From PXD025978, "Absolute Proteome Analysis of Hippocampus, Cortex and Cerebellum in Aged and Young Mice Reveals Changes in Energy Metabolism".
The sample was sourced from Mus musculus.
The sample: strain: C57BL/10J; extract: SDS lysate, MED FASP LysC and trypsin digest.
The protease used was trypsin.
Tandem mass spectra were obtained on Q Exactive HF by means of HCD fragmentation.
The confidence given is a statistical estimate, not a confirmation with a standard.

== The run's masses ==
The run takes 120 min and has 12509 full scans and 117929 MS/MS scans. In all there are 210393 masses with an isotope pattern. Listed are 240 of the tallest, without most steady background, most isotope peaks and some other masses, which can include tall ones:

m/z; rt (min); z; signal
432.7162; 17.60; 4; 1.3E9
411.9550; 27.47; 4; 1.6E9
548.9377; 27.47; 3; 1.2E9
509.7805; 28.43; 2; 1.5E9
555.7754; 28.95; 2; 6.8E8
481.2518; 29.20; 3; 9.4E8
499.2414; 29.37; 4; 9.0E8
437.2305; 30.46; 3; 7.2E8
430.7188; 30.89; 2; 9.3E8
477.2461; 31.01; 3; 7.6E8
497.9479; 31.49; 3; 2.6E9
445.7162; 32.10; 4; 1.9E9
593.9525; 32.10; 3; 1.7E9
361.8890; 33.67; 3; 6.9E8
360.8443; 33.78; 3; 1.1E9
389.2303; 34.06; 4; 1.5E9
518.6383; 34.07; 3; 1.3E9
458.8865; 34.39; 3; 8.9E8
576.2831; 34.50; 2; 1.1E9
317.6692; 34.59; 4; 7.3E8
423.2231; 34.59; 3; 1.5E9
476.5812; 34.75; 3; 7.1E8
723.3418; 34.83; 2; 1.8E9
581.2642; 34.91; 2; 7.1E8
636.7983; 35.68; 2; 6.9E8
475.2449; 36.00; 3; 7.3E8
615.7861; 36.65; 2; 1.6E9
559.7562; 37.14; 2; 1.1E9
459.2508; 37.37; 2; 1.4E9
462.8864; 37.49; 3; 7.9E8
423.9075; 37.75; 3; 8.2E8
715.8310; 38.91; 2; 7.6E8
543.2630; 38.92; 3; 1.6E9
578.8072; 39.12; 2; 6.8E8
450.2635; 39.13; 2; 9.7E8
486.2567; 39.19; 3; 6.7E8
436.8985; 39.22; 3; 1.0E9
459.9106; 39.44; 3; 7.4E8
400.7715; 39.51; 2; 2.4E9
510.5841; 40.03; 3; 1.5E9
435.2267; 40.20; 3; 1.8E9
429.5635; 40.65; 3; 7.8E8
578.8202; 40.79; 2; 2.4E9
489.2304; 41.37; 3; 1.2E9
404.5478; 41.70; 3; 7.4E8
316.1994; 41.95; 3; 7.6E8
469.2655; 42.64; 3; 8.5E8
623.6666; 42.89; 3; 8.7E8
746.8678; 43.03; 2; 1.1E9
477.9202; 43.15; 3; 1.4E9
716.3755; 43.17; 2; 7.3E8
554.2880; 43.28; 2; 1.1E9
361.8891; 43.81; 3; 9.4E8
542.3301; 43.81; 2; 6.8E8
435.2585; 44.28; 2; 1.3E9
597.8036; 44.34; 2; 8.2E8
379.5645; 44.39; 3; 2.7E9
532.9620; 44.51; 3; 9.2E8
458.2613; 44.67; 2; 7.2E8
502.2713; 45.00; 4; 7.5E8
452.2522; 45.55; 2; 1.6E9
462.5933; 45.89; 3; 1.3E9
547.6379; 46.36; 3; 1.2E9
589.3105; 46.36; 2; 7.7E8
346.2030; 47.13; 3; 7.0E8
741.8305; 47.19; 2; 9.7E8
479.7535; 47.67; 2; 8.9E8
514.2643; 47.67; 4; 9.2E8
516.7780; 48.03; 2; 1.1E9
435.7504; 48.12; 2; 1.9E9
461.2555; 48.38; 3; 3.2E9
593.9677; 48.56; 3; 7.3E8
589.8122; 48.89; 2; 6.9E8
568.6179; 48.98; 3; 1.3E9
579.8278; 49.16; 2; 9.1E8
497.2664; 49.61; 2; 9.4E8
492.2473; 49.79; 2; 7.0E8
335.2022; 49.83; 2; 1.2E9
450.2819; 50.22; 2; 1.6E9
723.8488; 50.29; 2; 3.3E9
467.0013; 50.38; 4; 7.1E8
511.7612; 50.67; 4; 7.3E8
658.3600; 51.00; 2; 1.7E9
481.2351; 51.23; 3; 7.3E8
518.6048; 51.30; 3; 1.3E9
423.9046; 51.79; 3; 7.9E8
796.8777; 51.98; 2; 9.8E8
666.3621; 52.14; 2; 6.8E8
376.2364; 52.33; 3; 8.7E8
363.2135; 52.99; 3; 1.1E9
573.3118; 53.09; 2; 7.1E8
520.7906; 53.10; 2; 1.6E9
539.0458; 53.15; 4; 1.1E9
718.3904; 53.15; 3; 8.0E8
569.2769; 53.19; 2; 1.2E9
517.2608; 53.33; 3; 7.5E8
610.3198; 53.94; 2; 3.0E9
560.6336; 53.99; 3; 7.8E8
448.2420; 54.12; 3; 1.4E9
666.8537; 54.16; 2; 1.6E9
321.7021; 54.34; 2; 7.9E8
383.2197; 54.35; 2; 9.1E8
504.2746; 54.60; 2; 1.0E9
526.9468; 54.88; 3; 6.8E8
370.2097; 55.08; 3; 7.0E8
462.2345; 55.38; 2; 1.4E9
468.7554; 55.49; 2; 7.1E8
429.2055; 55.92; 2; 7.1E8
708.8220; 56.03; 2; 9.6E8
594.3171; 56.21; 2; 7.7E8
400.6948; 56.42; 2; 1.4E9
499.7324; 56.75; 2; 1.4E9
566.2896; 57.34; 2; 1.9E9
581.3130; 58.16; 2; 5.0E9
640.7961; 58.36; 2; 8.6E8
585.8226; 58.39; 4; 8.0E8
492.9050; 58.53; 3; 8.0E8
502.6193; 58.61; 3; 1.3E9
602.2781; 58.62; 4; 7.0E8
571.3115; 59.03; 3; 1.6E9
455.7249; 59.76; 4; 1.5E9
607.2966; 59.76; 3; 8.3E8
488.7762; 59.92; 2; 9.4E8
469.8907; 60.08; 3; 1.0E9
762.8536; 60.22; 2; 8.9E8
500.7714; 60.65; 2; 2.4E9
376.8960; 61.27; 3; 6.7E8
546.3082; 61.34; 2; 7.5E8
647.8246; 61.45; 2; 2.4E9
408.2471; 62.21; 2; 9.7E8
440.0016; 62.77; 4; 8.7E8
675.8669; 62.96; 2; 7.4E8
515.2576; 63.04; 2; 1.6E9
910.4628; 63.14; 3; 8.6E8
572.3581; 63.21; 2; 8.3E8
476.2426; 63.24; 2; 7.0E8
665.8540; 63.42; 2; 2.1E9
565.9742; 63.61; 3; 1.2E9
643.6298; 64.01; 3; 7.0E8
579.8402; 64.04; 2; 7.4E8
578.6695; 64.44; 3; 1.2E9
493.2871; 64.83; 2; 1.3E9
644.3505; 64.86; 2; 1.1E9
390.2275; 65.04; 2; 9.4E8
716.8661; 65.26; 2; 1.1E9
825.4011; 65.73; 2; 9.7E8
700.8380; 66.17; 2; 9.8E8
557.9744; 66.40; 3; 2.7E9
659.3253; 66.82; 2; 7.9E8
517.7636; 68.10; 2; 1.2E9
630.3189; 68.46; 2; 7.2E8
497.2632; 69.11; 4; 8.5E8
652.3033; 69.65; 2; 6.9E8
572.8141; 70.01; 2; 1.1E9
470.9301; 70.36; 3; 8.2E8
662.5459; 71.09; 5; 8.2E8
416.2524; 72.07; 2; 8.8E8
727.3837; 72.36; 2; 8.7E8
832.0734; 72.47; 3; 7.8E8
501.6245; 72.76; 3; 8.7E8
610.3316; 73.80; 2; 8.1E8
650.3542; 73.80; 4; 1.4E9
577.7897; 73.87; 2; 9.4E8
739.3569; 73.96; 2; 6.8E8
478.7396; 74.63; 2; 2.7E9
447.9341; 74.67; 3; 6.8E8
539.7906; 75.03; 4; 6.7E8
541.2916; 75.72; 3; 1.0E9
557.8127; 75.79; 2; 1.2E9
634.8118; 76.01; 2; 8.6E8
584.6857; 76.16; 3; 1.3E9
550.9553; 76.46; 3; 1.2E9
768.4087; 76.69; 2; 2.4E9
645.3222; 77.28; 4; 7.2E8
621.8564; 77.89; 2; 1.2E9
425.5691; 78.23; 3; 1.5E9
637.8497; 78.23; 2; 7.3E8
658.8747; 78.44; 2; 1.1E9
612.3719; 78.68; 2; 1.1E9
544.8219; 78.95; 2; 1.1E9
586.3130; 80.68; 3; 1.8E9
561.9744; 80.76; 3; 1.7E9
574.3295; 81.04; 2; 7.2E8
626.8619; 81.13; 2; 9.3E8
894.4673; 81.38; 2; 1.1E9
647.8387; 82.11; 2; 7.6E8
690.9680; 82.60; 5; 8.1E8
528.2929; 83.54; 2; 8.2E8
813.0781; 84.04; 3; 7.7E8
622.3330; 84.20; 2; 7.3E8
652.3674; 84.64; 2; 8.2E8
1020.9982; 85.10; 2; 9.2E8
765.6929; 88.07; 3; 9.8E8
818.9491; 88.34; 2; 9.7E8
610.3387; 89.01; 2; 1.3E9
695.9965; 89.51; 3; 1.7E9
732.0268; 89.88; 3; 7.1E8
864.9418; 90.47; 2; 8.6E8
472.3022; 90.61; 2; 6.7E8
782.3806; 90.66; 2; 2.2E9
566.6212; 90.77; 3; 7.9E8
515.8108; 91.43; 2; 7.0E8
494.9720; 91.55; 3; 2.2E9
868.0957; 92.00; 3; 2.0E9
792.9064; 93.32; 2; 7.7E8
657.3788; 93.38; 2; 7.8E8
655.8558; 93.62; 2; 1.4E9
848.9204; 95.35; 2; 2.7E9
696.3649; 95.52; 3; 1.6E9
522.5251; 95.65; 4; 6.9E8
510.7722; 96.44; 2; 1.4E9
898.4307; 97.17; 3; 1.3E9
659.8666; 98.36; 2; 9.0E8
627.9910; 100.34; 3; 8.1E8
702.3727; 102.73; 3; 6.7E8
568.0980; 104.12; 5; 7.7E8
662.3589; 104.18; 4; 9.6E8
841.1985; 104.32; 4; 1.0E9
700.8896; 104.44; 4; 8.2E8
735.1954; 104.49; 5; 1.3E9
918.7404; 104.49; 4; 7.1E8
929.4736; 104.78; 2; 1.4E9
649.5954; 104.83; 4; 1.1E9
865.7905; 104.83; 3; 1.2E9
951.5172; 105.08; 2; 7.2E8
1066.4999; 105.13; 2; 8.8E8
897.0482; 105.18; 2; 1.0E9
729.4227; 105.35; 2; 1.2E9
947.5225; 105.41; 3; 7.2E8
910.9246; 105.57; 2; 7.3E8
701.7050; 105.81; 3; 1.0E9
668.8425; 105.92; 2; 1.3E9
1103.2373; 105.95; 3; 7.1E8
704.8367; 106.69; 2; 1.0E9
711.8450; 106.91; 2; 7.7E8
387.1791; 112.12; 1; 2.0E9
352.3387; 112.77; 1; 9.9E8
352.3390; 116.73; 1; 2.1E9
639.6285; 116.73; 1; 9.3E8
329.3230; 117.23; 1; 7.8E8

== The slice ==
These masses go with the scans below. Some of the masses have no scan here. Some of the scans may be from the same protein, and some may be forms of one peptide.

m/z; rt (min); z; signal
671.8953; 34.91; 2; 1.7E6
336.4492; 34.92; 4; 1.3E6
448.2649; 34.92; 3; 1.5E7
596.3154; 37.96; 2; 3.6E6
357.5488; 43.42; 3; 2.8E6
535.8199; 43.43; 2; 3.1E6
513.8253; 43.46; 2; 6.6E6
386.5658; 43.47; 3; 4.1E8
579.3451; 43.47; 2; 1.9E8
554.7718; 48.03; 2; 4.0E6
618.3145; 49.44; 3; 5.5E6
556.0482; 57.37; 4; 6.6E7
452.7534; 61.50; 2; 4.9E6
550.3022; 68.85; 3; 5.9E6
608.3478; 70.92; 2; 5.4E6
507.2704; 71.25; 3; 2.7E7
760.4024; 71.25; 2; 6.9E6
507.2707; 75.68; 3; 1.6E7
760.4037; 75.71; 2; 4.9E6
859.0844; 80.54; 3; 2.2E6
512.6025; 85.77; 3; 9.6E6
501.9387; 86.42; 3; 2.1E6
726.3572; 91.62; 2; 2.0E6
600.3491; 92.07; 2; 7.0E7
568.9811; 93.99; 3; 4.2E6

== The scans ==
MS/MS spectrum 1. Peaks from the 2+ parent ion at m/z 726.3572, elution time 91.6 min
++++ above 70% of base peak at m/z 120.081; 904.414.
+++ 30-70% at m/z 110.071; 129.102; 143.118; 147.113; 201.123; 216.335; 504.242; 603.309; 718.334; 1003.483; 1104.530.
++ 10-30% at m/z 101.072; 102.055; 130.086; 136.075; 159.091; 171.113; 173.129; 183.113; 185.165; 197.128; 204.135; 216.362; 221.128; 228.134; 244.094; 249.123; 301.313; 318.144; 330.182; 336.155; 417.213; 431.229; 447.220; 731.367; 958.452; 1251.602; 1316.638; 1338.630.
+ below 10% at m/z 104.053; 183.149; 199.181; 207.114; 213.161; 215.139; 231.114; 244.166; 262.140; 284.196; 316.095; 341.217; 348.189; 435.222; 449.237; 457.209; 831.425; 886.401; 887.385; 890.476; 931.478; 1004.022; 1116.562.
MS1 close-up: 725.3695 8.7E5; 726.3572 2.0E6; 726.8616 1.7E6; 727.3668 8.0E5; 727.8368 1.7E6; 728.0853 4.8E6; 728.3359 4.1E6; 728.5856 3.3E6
Best match: ISFTVWDVGGQDK
Confidence: probable
From: ADP-ribosylation factor 1 (Arf1, P84078) (or a close relative)
Peak assignments: immonium Q at 101.072, immonium F at 120.081, y1-H2O at 129.102, y1-NH3 at 130.086, y1 at 147.113, immonium W at 159.091, a2 at 173.129, b2-H2O at 183.113, b2 at 201.123, internal-FT-CO at 221.128, internal-FT-H2O at 231.114, internal-QD at 244.094, internal-FT at 249.123, y2 at 262.140, internal-SFT-H2O at 318.144, b3-H2O at 330.182, internal-SFT at 336.155, b3 at 348.189, b4-H2O at 431.229, internal-SFTV at 435.222, y4 at 447.220, b4 at 449.237, y5 at 504.242, y6 at 603.309, y7 at 718.334, y8-H2O at 886.401, y8-NH3 at 887.385, y8 at 904.414, y9 at 1003.483, y10 at 1104.530, y11 at 1251.602, y12 at 1338.630

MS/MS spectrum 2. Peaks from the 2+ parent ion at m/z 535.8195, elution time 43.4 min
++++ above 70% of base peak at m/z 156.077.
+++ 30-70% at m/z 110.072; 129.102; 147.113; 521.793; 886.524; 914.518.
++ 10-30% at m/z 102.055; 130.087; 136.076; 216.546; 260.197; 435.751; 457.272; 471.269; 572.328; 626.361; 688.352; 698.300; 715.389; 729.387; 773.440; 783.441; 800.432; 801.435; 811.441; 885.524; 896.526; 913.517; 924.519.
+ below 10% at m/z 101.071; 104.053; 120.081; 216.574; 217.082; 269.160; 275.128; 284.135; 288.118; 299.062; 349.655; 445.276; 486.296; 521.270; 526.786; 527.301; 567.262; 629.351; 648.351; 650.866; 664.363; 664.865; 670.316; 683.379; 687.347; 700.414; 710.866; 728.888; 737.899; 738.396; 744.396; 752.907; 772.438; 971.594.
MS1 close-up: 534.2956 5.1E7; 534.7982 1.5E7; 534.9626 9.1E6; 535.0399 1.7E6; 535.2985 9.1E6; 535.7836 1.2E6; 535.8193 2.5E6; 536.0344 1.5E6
Best match: RGLALDGQLK
Confidence: probable
From: Beta-arrestin-2 (Arrb2, Q91YI4)
Peak assignments: immonium Q at 101.071, y1-H2O at 129.102, y1-NH3 at 130.087, y1 at 147.113, y2 at 260.197, y4 at 445.276, p-NH3^2+ at 527.301, b6 at 626.361, b7 at 683.379, a8 at 783.441, b8 at 811.441, y9-H2O at 896.526, b9 at 924.519

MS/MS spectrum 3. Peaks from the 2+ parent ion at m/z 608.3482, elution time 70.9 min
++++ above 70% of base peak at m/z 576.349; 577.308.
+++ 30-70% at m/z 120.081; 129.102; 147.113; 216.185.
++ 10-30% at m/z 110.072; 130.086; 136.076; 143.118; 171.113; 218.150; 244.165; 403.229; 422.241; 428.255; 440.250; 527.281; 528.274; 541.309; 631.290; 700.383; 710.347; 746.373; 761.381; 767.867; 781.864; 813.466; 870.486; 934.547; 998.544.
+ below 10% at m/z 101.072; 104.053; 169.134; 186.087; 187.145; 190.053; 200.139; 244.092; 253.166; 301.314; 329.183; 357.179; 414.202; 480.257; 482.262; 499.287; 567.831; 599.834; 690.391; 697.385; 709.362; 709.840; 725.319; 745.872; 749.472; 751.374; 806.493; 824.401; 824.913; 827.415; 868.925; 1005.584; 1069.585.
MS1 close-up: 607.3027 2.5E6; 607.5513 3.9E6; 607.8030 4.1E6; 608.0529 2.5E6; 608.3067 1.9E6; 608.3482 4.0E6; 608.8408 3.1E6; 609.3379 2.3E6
Best match: [Acetyl]-M[Oxidation]LRQILGQAK
Confidence: secure
From: Cytochrome c oxidase subunit NDUFA4 (Ndufa4, Q62425)
Peak assignments: immonium Q at 101.072, immonium M at 104.053, y1-H2O at 129.102, y1-NH3 at 130.086, y1 at 147.113, b1 at 190.053, y2-H2O at 200.139, y2 at 218.150, y3-NH3 at 329.183, y4 at 403.229, y5-NH3 at 499.287, p-CH4SO^2+ at 576.349, p-NH3^2+ at 599.834, b5 at 700.383, b6-CH4SO at 749.472, b7-CH4SO at 806.493, b6 at 813.466, b7 at 870.486, b8-CH4SO at 934.547, b8 at 998.544, b9-CH4SO at 1005.584, b9 at 1069.585

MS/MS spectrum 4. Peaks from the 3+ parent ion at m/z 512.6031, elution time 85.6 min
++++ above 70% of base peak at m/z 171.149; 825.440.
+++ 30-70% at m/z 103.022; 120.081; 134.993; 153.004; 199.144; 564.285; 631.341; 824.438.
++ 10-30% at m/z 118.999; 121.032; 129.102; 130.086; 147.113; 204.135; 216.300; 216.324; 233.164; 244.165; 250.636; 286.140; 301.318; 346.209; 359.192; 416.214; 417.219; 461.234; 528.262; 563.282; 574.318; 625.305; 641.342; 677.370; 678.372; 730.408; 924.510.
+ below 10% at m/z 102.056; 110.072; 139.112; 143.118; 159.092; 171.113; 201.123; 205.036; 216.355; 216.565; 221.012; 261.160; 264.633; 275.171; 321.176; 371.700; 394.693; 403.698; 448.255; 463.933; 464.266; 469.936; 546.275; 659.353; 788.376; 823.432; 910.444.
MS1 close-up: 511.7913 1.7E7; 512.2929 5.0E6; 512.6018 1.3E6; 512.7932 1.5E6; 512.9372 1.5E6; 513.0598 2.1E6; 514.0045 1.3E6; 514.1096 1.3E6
Best match: EM[Oxidation]RILM[Oxidation]VGLDAAGK
Confidence: secure
From: ADP-ribosylation factor 1 (Arf1, P84078) (or a close relative)
Peak assignments: a1 at 102.056, y1-H2O at 129.102, y1-NH3 at 130.086, y1 at 147.113, y2 at 204.135, b4-H2O^2+ at 264.633, y3 at 275.171, internal-GLD at 286.140, b5-H2O^2+ at 321.176, y4 at 346.209, b6-H2O^2+ at 394.693, b6^2+ at 403.698, internal-LM[Oxidation]VG at 417.219, y5 at 461.234, b4-H2O at 528.262, b4 at 546.275, y6 at 574.318, y7 at 631.341, b5-H2O at 641.342, b5 at 659.353, y8 at 730.408, b6-H2O at 788.376
Likely also present: VVFIFGPDK, 2+, precursor 511.29. Ions: b2 at 199.144, y3 at 359.192, y4 at 416.214, y5 at 563.282, y7 at 823.432

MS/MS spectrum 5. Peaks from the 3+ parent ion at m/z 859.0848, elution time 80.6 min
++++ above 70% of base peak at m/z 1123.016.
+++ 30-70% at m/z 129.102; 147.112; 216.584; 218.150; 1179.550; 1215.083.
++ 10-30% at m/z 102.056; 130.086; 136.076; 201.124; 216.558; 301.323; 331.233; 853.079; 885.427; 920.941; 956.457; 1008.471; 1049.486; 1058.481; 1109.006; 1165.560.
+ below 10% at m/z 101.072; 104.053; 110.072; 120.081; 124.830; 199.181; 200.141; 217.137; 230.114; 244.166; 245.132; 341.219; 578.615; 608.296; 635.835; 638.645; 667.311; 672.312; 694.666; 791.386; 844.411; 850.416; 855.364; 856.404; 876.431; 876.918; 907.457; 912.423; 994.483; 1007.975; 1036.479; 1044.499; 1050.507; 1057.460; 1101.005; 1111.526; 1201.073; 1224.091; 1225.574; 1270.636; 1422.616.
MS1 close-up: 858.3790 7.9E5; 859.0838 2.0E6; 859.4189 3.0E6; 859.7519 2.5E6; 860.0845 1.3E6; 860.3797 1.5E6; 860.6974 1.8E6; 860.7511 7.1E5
Best match: [Acetyl]-MNAARTGYRVFSANSTAACTELAK
Confidence: probable
From: Phosphoribosyl pyrophosphate synthase-associated protein 1 (Prpsap1, Q9D0M1)
Peak assignments: immonium E at 102.056, immonium M at 104.053, immonium F at 120.081, y1-H2O at 129.102, y1-NH3 at 130.086, immonium Y at 136.076, y1 at 147.112, y2-H2O at 200.141, y2-NH3 at 201.124, y2 at 218.150, y3 at 331.233, b14^2+ at 791.386, p-H2O^3+ at 853.079, b16-H2O^2+ at 876.431, b16-NH3^2+ at 876.918, b16^2+ at 885.427, y9 at 907.457, b17-NH3^2+ at 912.423, b17^2+ at 920.941, b18^2+ at 956.457, y10 at 994.483, b19^2+ at 1007.975, b19^2+ iso1 at 1008.471, b20-H2O^2+ at 1049.486, b20^2+ at 1058.481, b21^2+ at 1123.016, y12 at 1179.550, b23^2+ at 1215.083

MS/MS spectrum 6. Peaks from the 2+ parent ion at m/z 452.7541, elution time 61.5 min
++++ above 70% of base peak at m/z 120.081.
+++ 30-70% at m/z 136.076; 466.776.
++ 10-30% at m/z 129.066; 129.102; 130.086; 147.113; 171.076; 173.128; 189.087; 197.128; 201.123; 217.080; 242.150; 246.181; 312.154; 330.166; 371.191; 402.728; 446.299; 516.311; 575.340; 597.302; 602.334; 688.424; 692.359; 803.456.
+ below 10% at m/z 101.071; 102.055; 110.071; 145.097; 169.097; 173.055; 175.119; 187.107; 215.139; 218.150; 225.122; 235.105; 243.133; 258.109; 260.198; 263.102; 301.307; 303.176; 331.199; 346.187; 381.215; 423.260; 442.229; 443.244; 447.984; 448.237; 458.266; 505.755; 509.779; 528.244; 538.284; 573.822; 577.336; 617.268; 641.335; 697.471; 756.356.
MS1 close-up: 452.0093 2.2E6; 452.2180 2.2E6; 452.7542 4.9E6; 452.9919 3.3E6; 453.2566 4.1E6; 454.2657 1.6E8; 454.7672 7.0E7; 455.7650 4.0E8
Best match: TDLESLVK
Confidence: secure
From: Prominin-1 (Prom1, O54990)
Peak assignments: immonium E at 102.055, y1-H2O at 129.102, y1-NH3 at 130.086, y1 at 147.113, a2 at 189.087, y4-NH3^2+ at 215.139, b2 at 217.080, y2 at 246.181, b3-H2O at 312.154, b3 at 330.166, y4 at 446.299, y5 at 575.340, y6 at 688.424, y7 at 803.456

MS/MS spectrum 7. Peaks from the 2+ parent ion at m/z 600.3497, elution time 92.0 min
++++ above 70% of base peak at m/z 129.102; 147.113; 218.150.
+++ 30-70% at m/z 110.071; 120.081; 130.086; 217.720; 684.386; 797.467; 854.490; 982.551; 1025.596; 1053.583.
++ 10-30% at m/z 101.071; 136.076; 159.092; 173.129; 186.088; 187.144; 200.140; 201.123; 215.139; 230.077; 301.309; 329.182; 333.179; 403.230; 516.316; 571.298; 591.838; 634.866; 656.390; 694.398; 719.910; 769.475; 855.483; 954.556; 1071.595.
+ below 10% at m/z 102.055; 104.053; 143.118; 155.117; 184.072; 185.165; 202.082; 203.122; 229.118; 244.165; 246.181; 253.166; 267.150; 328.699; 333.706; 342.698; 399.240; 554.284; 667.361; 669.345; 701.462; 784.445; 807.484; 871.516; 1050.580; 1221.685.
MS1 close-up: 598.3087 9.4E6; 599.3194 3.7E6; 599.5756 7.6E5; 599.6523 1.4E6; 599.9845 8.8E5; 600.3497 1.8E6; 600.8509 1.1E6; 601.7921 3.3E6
Against scan 3, this peptide measures about 16.00 Da lighter. Recurring here: that scan's y1, y2 and y4. Moved by the same mass: scan 3's b5 to 684.386, b6 to 797.467, b7 to 854.490, b8 to 982.551, b9 to 1053.583.
Best match: [Acetyl]-MLRQILGQAK
Confidence: secure
From: Cytochrome c oxidase subunit NDUFA4 (Ndufa4, Q62425)
Peak assignments: immonium Q at 101.071, immonium M at 104.053, y1-H2O at 129.102, y1-NH3 at 130.086, y1 at 147.113, internal-GQ at 186.088, y2-H2O at 200.140, y2-NH3 at 201.123, y2 at 218.150, y3-NH3 at 329.182, b5^2+ at 342.698, b6^2+ at 399.240, y4 at 403.230, y5 at 516.316, b4 at 571.298, p-NH3^2+ at 591.838, a5 at 656.390, b5-NH3 at 667.361, b5 at 684.386, a6 at 769.475, b6 at 797.467, b7 at 854.490, a8 at 954.556, b8 at 982.551, a9 at 1025.596, b9 at 1053.583

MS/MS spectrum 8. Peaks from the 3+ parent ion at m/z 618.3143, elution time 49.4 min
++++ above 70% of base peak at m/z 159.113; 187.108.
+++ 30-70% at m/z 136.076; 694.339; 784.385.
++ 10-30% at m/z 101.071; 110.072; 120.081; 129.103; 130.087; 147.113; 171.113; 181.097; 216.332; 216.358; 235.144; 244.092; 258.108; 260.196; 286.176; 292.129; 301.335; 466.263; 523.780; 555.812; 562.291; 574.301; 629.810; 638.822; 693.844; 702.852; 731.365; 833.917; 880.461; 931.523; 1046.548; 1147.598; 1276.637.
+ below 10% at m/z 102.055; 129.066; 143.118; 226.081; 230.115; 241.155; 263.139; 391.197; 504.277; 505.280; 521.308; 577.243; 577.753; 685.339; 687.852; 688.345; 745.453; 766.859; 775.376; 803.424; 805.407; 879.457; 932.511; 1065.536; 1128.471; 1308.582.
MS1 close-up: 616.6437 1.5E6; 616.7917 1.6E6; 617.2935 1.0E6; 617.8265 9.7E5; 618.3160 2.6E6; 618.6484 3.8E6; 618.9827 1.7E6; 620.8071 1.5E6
Best match: SVVYQETN[Deamidated]GETRVEIK
Confidence: secure
From: Phosphoribosyl pyrophosphate synthase-associated protein 1 (Prpsap1, Q9D0M1)
Peak assignments: immonium Q at 101.071, immonium E at 102.055, y1-H2O at 129.103, y1-NH3 at 130.087, immonium Y at 136.076, y1 at 147.113, a2 at 159.113, b2 at 187.108, internal-QE-CO at 230.115, internal-VY-CO at 235.144, internal-QE at 258.108, y2 at 260.196, internal-VY at 263.139, b3 at 286.176, internal-YQ at 292.129, internal-VYQ at 391.197, y8^2+ at 466.263, y9^2+ at 523.780, y10^2+ at 574.301, y11^2+ at 638.822, y12-H2O^2+ at 693.844, y12-NH3^2+ at 694.339, y12^2+ at 702.852, y6 at 745.453, y13-H2O^2+ at 775.376, y13^2+ at 784.385, y14^2+ at 833.917, y8 at 931.523, y9 at 1046.548, y10 at 1147.598, y11 at 1276.637

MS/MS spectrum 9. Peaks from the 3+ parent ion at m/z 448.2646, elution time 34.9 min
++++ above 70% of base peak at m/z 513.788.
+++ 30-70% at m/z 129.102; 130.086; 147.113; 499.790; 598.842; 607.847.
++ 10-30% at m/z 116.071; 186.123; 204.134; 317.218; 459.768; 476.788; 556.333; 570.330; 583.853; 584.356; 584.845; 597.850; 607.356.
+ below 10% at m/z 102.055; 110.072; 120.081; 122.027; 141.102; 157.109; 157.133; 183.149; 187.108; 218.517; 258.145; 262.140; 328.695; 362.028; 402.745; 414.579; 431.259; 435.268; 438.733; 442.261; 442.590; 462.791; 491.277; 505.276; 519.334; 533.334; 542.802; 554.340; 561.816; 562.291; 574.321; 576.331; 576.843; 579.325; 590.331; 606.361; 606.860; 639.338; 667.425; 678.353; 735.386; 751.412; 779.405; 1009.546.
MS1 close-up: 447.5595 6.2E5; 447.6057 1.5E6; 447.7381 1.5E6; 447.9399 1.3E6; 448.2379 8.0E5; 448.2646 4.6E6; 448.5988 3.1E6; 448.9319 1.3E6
Best match: RITERLGAELGK
Confidence: secure
From: Phosphoribosyl pyrophosphate synthase-associated protein 1 (Prpsap1, Q9D0M1)
Peak assignments: immonium E at 102.055, y1-H2O at 129.102, y1-NH3 at 130.086, y1 at 147.113, b3^2+ at 186.123, y2-NH3 at 187.108, y2 at 204.134, y3 at 317.218, b5^2+ at 328.695, p-H2O^3+ at 442.261, p-NH3^3+ at 442.590, b9-NH3^2+ at 505.276, b9^2+ at 513.788, b10-NH3^2+ at 561.816, b10^2+ at 570.330, y6 at 574.321, b11-NH3^2+ at 590.331, b11^2+ at 598.842, b9-NH3 at 1009.546

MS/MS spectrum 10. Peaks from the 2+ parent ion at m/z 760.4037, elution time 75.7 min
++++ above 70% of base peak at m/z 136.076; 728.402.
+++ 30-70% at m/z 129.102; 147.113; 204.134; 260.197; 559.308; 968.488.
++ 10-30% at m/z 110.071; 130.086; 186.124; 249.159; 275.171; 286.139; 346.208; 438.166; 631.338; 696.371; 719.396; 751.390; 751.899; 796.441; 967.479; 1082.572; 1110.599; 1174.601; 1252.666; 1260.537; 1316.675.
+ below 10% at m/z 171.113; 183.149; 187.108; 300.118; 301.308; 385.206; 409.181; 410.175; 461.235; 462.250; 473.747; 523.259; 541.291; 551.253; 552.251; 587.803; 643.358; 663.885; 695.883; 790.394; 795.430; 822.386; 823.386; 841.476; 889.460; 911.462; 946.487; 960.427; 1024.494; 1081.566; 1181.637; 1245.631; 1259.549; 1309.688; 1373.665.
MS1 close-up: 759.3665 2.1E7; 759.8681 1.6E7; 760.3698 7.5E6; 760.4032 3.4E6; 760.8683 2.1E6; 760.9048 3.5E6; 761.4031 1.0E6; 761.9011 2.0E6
Against scan 4, this peptide measures about 15.99 Da lighter. Recurring here: that scan's y1, y2, y3, y4, y5 and y7. Moved by the same mass: that scan's b5 to 643.358.
Best match: EMRILM[Oxidation]VGLDAAGK
Confidence: secure
From: ADP-ribosylation factor 1 (Arf1, P84078) (or a close relative)
Peak assignments: y1-H2O at 129.102, y1-NH3 at 130.086, y1 at 147.113, y2-H2O at 186.124, y2-NH3 at 187.108, y2 at 204.134, y3 at 275.171, internal-GLD at 286.139, y4 at 346.208, internal-VGLD at 385.206, y5 at 461.235, b8^2+ at 473.747, b10^2+ at 587.803, y7 at 631.338, b5 at 643.358, y13-CH4SO^2+ at 663.885, y13^2+ at 695.883, p-CH4SO^2+ at 728.402, p-H2O^2+ at 751.390, p-NH3^2+ at 751.899, b6 at 790.394, b7 at 889.460, b8 at 946.487, b10-CH4SO at 1110.599, b10 at 1174.601, b11-CH4SO at 1181.637, b11 at 1245.631, b12-CH4SO at 1252.666, b13-CH4SO at 1309.688, b12 at 1316.675

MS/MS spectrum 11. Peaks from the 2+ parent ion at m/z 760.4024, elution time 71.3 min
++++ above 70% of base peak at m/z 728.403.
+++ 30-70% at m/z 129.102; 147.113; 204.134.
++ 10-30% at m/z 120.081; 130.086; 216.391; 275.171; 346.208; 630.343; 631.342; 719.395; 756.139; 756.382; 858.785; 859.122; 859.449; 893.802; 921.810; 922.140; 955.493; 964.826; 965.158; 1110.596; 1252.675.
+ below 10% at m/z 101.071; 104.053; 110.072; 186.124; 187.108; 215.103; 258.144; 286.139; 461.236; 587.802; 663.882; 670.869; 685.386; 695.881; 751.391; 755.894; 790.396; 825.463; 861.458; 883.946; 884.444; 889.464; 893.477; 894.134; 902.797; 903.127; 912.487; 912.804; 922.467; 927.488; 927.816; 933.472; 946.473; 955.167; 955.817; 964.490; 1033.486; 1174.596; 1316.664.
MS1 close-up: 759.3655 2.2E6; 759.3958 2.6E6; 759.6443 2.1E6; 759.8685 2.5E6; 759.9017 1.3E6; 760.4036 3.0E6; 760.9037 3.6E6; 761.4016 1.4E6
The same precursor as scan 10, but 4 min earlier. A modification may sit on another residue here, which would move the fragments between the two sites. The peaks in common include scan 10's b12, y1, y2, y3, y4, y5, y7 and y13^2+.
Best match: EM[Oxidation]RILMVGLDAAGK
Confidence: favoured
Other possibilities: EMRILM[Oxidation]VGLDAAGK (outside chance)
From: ADP-ribosylation factor 1 (Arf1, P84078) (or a close relative)
Peak assignments (first sequence): immonium M at 104.053, y1-H2O at 129.102, y1-NH3 at 130.086, y1 at 147.113, y2-H2O at 186.124, y2-NH3 at 187.108, y2 at 204.134, y3-NH3 at 258.144, y3 at 275.171, internal-GLD at 286.139, y4 at 346.208, y5 at 461.236, b10^2+ at 587.802, y7 at 631.342, y13-CH4SO^2+ at 663.882, y13^2+ at 695.881, p-CH4SO^2+ at 728.403, p-H2O^2+ at 751.391, b6 at 790.396, b7-CH4SO at 825.463, y9 at 861.458, b7 at 889.464, b10-CH4SO at 1110.596, b10 at 1174.596, b12-CH4SO at 1252.675, b12 at 1316.664

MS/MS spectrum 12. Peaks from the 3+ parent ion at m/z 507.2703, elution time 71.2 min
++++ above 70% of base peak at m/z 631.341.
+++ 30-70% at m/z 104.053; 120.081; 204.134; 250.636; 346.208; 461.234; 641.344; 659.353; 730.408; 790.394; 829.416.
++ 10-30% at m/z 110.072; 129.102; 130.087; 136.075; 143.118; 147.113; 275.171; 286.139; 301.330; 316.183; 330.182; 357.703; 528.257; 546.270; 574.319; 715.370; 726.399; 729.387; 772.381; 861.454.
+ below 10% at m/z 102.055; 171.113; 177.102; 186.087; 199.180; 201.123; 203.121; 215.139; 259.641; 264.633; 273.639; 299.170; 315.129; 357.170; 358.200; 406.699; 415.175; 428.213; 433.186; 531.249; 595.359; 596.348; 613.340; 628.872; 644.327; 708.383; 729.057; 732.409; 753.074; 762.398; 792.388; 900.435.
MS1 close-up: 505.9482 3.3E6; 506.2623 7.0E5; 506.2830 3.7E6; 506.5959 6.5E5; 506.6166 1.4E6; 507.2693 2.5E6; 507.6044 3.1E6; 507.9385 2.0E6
The same neutral mass as scan 10, at another charge, but 5 min earlier. A modification may sit on another residue here, which would move the fragments between the two sites. Recurring here: scan 10's b6, y1, y2, y3, y4, y5 and y7.
Best match: EM[Oxidation]RILMVGLDAAGK
Confidence: secure
From: ADP-ribosylation factor 1 (Arf1, P84078) (or a close relative)
Peak assignments: a1 at 102.055, immonium M at 104.053, y1-H2O at 129.102, y1-NH3 at 130.087, internal-GL-CO at 143.118, y1 at 147.113, internal-GL at 171.113, y2 at 204.134, b4-H2O^2+ at 264.633, b4^2+ at 273.639, y3 at 275.171, internal-GLD at 286.139, internal-DAAG at 315.129, b5^2+ at 330.182, y4 at 346.208, b3-H2O at 415.175, b3 at 433.186, y5 at 461.234, b4-H2O at 528.257, b4 at 546.270, y6 at 574.319, b5-CH4SO at 595.359, y7 at 631.341, b5-H2O at 641.344, b5 at 659.353, b6-CH4SO at 726.399, y8 at 730.408, a6 at 762.398, b6-H2O at 772.381, b6 at 790.394, y9 at 861.454

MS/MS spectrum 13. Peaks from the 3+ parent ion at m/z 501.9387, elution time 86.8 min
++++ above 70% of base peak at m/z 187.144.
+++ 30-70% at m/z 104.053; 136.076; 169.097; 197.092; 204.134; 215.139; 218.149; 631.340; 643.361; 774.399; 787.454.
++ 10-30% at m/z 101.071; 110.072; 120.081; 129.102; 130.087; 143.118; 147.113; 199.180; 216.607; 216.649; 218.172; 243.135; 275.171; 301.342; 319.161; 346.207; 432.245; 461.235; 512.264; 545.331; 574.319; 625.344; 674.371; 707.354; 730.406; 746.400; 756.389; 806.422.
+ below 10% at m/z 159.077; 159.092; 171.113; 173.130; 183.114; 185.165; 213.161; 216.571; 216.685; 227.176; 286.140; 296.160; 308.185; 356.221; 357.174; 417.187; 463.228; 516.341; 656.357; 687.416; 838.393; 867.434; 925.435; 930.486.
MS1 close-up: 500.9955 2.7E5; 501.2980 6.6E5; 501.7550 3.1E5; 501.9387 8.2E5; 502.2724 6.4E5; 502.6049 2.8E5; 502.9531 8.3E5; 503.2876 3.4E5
Compared with scan 12, this peptide measures about 15.99 Da lighter. The peaks in common include scan 12's y1, y2, y3, y4, y5, y6, y7 and y8. Moved by the same mass: that scan's b3 to 417.187, b5 to 643.361, b6 to 774.399.
Best match: EMRILMVGLDAAGK
Confidence: secure
From: ADP-ribosylation factor 1 (Arf1, P84078) (or a close relative)
Peak assignments: immonium M at 104.053, y1-H2O at 129.102, y1-NH3 at 130.087, y1 at 147.113, y2 at 204.134, y3 at 275.171, internal-GLD at 286.140, y4 at 346.207, internal-GLDA at 357.174, b3 at 417.187, y5 at 461.235, b4-H2O at 512.264, y6 at 574.319, b5-H2O at 625.344, y7 at 631.340, b5 at 643.361, y8 at 730.406, a6 at 746.400, b6-H2O at 756.389, b6 at 774.399, b8 at 930.486

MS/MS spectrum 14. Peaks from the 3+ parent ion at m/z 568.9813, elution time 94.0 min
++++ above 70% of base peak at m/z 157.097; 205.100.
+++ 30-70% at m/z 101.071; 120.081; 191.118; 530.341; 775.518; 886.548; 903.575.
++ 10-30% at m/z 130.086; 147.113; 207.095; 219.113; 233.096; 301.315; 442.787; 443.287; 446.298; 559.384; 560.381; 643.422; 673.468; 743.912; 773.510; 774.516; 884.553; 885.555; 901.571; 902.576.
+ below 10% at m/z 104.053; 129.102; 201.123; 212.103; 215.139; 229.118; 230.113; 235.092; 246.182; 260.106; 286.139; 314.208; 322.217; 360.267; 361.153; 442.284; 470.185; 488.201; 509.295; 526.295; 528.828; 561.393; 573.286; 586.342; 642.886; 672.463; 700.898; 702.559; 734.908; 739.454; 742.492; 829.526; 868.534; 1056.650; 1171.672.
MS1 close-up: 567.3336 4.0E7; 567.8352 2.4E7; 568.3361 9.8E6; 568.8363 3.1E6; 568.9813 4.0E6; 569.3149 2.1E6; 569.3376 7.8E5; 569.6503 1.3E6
Best match: AFSDLDGIGSVLGGRIK
Confidence: secure
From: Prominin-1 (Prom1, O54990)
Peak assignments: immonium F at 120.081, y1-H2O at 129.102, y1-NH3 at 130.086, y1 at 147.113, a2 at 191.118, b2 at 219.113, internal-LDG at 286.139, y6^2+ at 322.217, y11^2+ at 528.828, y5 at 530.341, y12^2+ at 586.342, y13^2+ at 642.886, y6 at 643.422, y15-H2O^2+ at 734.908, y7 at 742.492, y15^2+ at 743.912, y8 at 829.526, y9-H2O at 868.534, y9 at 886.548, y11 at 1056.650, y12 at 1171.672

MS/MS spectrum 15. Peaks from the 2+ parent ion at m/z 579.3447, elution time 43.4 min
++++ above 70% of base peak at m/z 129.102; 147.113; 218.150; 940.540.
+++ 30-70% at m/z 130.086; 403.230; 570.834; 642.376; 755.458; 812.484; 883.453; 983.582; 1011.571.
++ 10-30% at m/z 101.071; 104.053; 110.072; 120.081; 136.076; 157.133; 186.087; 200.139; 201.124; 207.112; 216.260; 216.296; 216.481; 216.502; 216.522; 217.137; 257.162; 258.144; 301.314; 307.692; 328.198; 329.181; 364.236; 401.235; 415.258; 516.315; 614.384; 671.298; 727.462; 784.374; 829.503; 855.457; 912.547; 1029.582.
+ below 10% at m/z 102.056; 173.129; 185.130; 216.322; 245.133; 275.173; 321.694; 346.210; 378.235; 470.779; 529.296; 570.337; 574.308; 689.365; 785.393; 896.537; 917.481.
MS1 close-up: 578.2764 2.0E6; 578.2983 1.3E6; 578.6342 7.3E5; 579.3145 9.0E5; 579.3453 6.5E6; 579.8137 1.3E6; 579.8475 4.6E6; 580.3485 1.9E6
Compared with scan 7, this peptide measures about 42.01 Da lighter. The peaks in common include scan 7's y1, y2, y4 and y5. Shifted by that mass, divided by the ion's charge: scan 7's b4 to 529.296, b5 to 642.376, b5^2+ to 321.694, b6 to 755.458, b6^2+ to 378.235.
Best match: MLRQILGQAK
Confidence: secure
From: Cytochrome c oxidase subunit NDUFA4 (Ndufa4, Q62425)
Peak assignments: immonium Q at 101.071, immonium M at 104.053, y1-H2O at 129.102, y1-NH3 at 130.086, y1 at 147.113, internal-GQ at 186.087, y2-H2O at 200.139, y2-NH3 at 201.124, a2 at 217.137, y2 at 218.150, b2 at 245.133, b5^2+ at 321.694, y3-H2O at 328.198, y3-NH3 at 329.181, y3 at 346.210, b6^2+ at 378.235, b3 at 401.235, y4 at 403.230, b8^2+ at 470.779, y5 at 516.315, b4 at 529.296, p-H2O^2+ at 570.337, p-NH3^2+ at 570.834, a5 at 614.384, b5 at 642.376, a6 at 727.462, b6 at 755.458, b7 at 812.484, y8-NH3 at 896.537, a8 at 912.547, b8 at 940.540, a9 at 983.582, b9 at 1011.571

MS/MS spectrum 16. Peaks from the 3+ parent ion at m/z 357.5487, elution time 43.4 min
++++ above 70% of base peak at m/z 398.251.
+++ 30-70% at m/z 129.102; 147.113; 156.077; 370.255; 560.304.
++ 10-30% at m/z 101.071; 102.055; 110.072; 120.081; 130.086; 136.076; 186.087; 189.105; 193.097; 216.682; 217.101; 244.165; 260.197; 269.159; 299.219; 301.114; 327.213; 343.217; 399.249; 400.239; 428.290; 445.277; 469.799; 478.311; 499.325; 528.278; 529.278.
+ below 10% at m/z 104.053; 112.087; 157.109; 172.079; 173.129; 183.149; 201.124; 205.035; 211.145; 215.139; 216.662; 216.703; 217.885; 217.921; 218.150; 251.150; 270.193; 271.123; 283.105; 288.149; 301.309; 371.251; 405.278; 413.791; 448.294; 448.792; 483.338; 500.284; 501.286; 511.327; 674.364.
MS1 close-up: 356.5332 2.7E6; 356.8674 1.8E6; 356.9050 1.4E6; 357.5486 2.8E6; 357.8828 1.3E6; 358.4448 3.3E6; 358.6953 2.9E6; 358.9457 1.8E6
Same neutral mass as scan 2, in a different charge state and at about the same time. Shared peaks include that scan's y1, y2 and y4.
Best match: RGLALDGQLK
Confidence: secure
From: Beta-arrestin-2 (Arrb2, Q91YI4)
Peak assignments: immonium Q at 101.071, immonium R-NH3 at 112.087, y1-H2O at 129.102, y1-NH3 at 130.086, y1 at 147.113, y2 at 260.197, a3 at 299.219, internal-DGQ at 301.114, b3 at 327.213, a4 at 370.255, b4 at 398.251, y4 at 445.277, y5 at 560.304

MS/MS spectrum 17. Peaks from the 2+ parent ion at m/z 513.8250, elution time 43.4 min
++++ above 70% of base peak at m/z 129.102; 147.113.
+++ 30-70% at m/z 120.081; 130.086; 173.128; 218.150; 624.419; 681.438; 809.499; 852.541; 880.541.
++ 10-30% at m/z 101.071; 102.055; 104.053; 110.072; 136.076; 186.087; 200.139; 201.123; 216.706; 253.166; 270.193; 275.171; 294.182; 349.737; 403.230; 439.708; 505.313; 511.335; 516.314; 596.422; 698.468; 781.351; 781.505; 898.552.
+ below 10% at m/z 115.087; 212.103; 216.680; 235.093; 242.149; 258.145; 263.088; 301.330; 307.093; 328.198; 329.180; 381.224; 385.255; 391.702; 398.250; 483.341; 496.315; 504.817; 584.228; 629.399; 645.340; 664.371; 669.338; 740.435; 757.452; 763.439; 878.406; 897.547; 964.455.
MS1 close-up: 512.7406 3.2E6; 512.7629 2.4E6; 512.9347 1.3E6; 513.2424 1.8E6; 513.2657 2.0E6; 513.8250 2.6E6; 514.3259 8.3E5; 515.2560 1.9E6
Compared with scan 15, this peptide measures about 131.04 Da lighter. Shared peaks include that scan's y1, y2, y4 and y5. Moved by the same mass: scan 15's b3 to 270.193 (b2 here), b4 to 398.250 (b3 here), b5 to 511.335 (b4 here), b6 to 624.419 (b5 here), b7 to 681.438 (b6 here).
Best match: LRQILGQAK
Confidence: secure
From: Cytochrome c oxidase subunit NDUFA4 (Ndufa4, Q62425)
Peak assignments: immonium Q at 101.071, y1-H2O at 129.102, y1-NH3 at 130.086, y1 at 147.113, internal-GQ at 186.087, y2-H2O at 200.139, y2-NH3 at 201.123, y2 at 218.150, internal-QI at 242.149, b2-NH3 at 253.166, b2 at 270.193, y3-H2O at 328.198, y3-NH3 at 329.180, b3-NH3 at 381.224, b3 at 398.250, y4 at 403.230, a4 at 483.341, p-H2O^2+ at 504.817, p-NH3^2+ at 505.313, b4 at 511.335, y5 at 516.314, a5 at 596.422, b5 at 624.419, y6 at 629.399, b6 at 681.438, y7-NH3 at 740.435, y7 at 757.452, a7 at 781.505, b7 at 809.499, a8 at 852.541, b8 at 880.541

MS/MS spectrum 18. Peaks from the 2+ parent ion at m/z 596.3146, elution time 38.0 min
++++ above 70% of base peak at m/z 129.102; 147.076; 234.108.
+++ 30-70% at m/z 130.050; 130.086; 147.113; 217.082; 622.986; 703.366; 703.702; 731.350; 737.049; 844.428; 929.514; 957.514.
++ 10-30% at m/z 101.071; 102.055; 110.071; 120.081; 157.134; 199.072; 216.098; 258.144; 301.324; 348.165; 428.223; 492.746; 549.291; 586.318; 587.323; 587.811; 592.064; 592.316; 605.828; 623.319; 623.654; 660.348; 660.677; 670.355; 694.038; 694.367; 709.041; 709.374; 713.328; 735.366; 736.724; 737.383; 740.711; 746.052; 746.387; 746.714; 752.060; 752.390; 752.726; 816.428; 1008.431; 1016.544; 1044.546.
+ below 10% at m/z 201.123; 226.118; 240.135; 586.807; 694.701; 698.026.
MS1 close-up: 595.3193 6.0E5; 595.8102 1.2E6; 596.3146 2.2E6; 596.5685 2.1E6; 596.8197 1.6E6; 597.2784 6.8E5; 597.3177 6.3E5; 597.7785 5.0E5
Best match: NTLDSISSNIK
Confidence: outside chance
From: Prominin-1 (Prom1, O54990), if the peptide is right
Peak assignments: y1-H2O at 129.102, y1-NH3 at 130.086, y1 at 147.113, b2-NH3 at 199.072, b2 at 216.098, p-NH3^2+ at 587.811, a7 at 703.366, b7 at 731.350

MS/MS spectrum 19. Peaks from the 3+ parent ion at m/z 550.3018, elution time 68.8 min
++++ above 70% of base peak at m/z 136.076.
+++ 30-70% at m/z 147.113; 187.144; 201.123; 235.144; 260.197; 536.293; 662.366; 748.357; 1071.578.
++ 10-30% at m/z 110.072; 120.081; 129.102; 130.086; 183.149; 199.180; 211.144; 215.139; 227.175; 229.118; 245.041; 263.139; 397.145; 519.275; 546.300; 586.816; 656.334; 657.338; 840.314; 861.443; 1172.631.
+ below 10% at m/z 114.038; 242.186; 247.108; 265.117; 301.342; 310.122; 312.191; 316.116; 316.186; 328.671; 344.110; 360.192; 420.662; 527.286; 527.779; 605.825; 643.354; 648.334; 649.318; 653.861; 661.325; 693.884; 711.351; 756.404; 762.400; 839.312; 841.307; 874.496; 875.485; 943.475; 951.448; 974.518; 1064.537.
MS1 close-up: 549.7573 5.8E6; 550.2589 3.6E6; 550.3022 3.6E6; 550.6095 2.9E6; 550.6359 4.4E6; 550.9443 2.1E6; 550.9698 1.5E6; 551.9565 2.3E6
Best match: VYTITPLLSDNREK
Confidence: secure
From: Beta-arrestin-2 (Arrb2, Q91YI4)
Peak assignments: y1-H2O at 129.102, y1-NH3 at 130.086, immonium Y at 136.076, y1 at 147.113, internal-PL-CO at 183.149, internal-TI-CO at 187.144, internal-LL-CO at 199.180, internal-LS at 201.123, internal-PL at 211.144, internal-TI at 215.139, internal-LL at 227.175, a2 at 235.144, internal-YT-H2O at 247.108, b2 at 263.139, internal-YT at 265.117, internal-ITP at 312.191, internal-TIT at 316.186, y9-H2O^2+ at 527.286, y9-NH3^2+ at 527.779, y9^2+ at 536.293, y4 at 546.300, y10^2+ at 586.816, y11^2+ at 643.354, y5 at 661.325, y12^2+ at 693.884, y6 at 748.357, y7 at 861.443, y8 at 974.518, y9 at 1071.578, y10 at 1172.631

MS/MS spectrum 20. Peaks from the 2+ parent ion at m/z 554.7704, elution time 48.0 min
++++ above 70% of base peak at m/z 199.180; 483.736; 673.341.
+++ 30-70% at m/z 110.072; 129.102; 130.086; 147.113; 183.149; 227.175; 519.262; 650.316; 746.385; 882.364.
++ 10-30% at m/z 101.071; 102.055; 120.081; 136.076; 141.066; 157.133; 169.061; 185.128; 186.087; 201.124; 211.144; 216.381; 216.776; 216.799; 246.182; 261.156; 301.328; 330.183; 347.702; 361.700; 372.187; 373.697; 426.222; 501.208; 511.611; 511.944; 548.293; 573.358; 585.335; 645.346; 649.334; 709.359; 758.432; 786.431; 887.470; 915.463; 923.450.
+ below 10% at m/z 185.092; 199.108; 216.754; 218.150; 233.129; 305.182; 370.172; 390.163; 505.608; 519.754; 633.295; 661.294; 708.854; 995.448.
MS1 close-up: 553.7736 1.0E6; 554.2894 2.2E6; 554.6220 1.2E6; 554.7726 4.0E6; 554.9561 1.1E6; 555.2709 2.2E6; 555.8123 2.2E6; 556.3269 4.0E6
Best match: LLCEPYENK
Confidence: secure
From: Prominin-1 (Prom1, O54990)
Peak assignments: immonium E at 102.055, y1-H2O at 129.102, y1-NH3 at 130.086, immonium Y at 136.076, y1 at 147.113, a2 at 199.180, b2 at 227.175, y2 at 261.156, b3 at 330.183, y3-H2O at 372.187, internal-EPY at 390.163, y5 at 650.316, y7 at 882.364, y8 at 995.448
Likely also present: ARAYGPGIEPTGNMVK, 3+, precursor 554.29. Ions: y2 at 246.182, y6 at 649.334, b7 at 673.341, y7 at 746.385, b9 at 915.463

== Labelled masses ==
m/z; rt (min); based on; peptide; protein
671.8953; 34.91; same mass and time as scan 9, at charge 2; RITERLGAELGK; Prpsap1
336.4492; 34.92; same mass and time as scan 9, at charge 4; RITERLGAELGK; Prpsap1
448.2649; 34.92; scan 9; RITERLGAELGK; Prpsap1
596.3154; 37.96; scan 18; NTLDSISSNIK (only a guess); Prom1, if the peptide is right
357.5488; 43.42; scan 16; RGLALDGQLK; Arrb2
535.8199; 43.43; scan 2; RGLALDGQLK; Arrb2
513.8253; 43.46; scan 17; LRQILGQAK; Ndufa4
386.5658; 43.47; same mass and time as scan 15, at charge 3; MLRQILGQAK; Ndufa4
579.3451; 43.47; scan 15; MLRQILGQAK; Ndufa4
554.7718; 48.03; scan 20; LLCEPYENK; Prom1
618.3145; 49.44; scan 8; SVVYQETN[Deamidated]GETRVEIK; Prpsap1
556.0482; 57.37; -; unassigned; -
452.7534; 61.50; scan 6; TDLESLVK; Prom1
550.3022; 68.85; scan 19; VYTITPLLSDNREK; Arrb2
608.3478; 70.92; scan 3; [Acetyl]-M[Oxidation]LRQILGQAK; Ndufa4
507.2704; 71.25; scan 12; EM[Oxidation]RILMVGLDAAGK; Arf1 (or a close relative)
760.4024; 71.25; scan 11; EM[Oxidation]RILMVGLDAAGK (site uncertain); Arf1 (or a close relative)
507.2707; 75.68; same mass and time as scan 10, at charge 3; EMRILM[Oxidation]VGLDAAGK; Arf1 (or a close relative)
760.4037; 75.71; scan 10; EMRILM[Oxidation]VGLDAAGK; Arf1 (or a close relative)
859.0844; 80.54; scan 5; [Acetyl]-MNAARTGYRVFSANSTAACTELAK; Prpsap1
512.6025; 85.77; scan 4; EM[Oxidation]RILM[Oxidation]VGLDAAGK; Arf1 (or a close relative)
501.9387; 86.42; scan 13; EMRILMVGLDAAGK; Arf1 (or a close relative)
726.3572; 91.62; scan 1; ISFTVWDVGGQDK; Arf1 (or a close relative)
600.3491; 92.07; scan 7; [Acetyl]-MLRQILGQAK; Ndufa4
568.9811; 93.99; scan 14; AFSDLDGIGSVLGGRIK; Prom1

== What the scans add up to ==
- Scans 1, 4, 10, 11, 12 and 13: 2 peptides of ADP-ribosylation factor 1 (Arf1, P84078). These scans cover residues 17-30 and 61-73 of its 181 residues. Each could also come from a close relative.
- Scans 2, 16 and 19: 2 peptides of Beta-arrestin-2 (Arrb2, Q91YI4). These scans cover residues 273-296 of its 410 residues.
- Scans 3, 7, 15 and 17: 2 peptides of Cytochrome c oxidase subunit NDUFA4 (Ndufa4, Q62425). These scans cover residues 1-10 of its 82 residues.
- Scans 5, 8 and 9: 3 peptides of Phosphoribosyl pyrophosphate synthase-associated protein 1 (Prpsap1, Q9D0M1). These scans cover residues 1-52 of its 356 residues.
- Scans 6, 14 and 20: 3 peptides of Prominin-1 (Prom1, O54990). These scans cover residues 227-243, 352-359 and 515-523 of its 867 residues. Scan 18 may belong here too.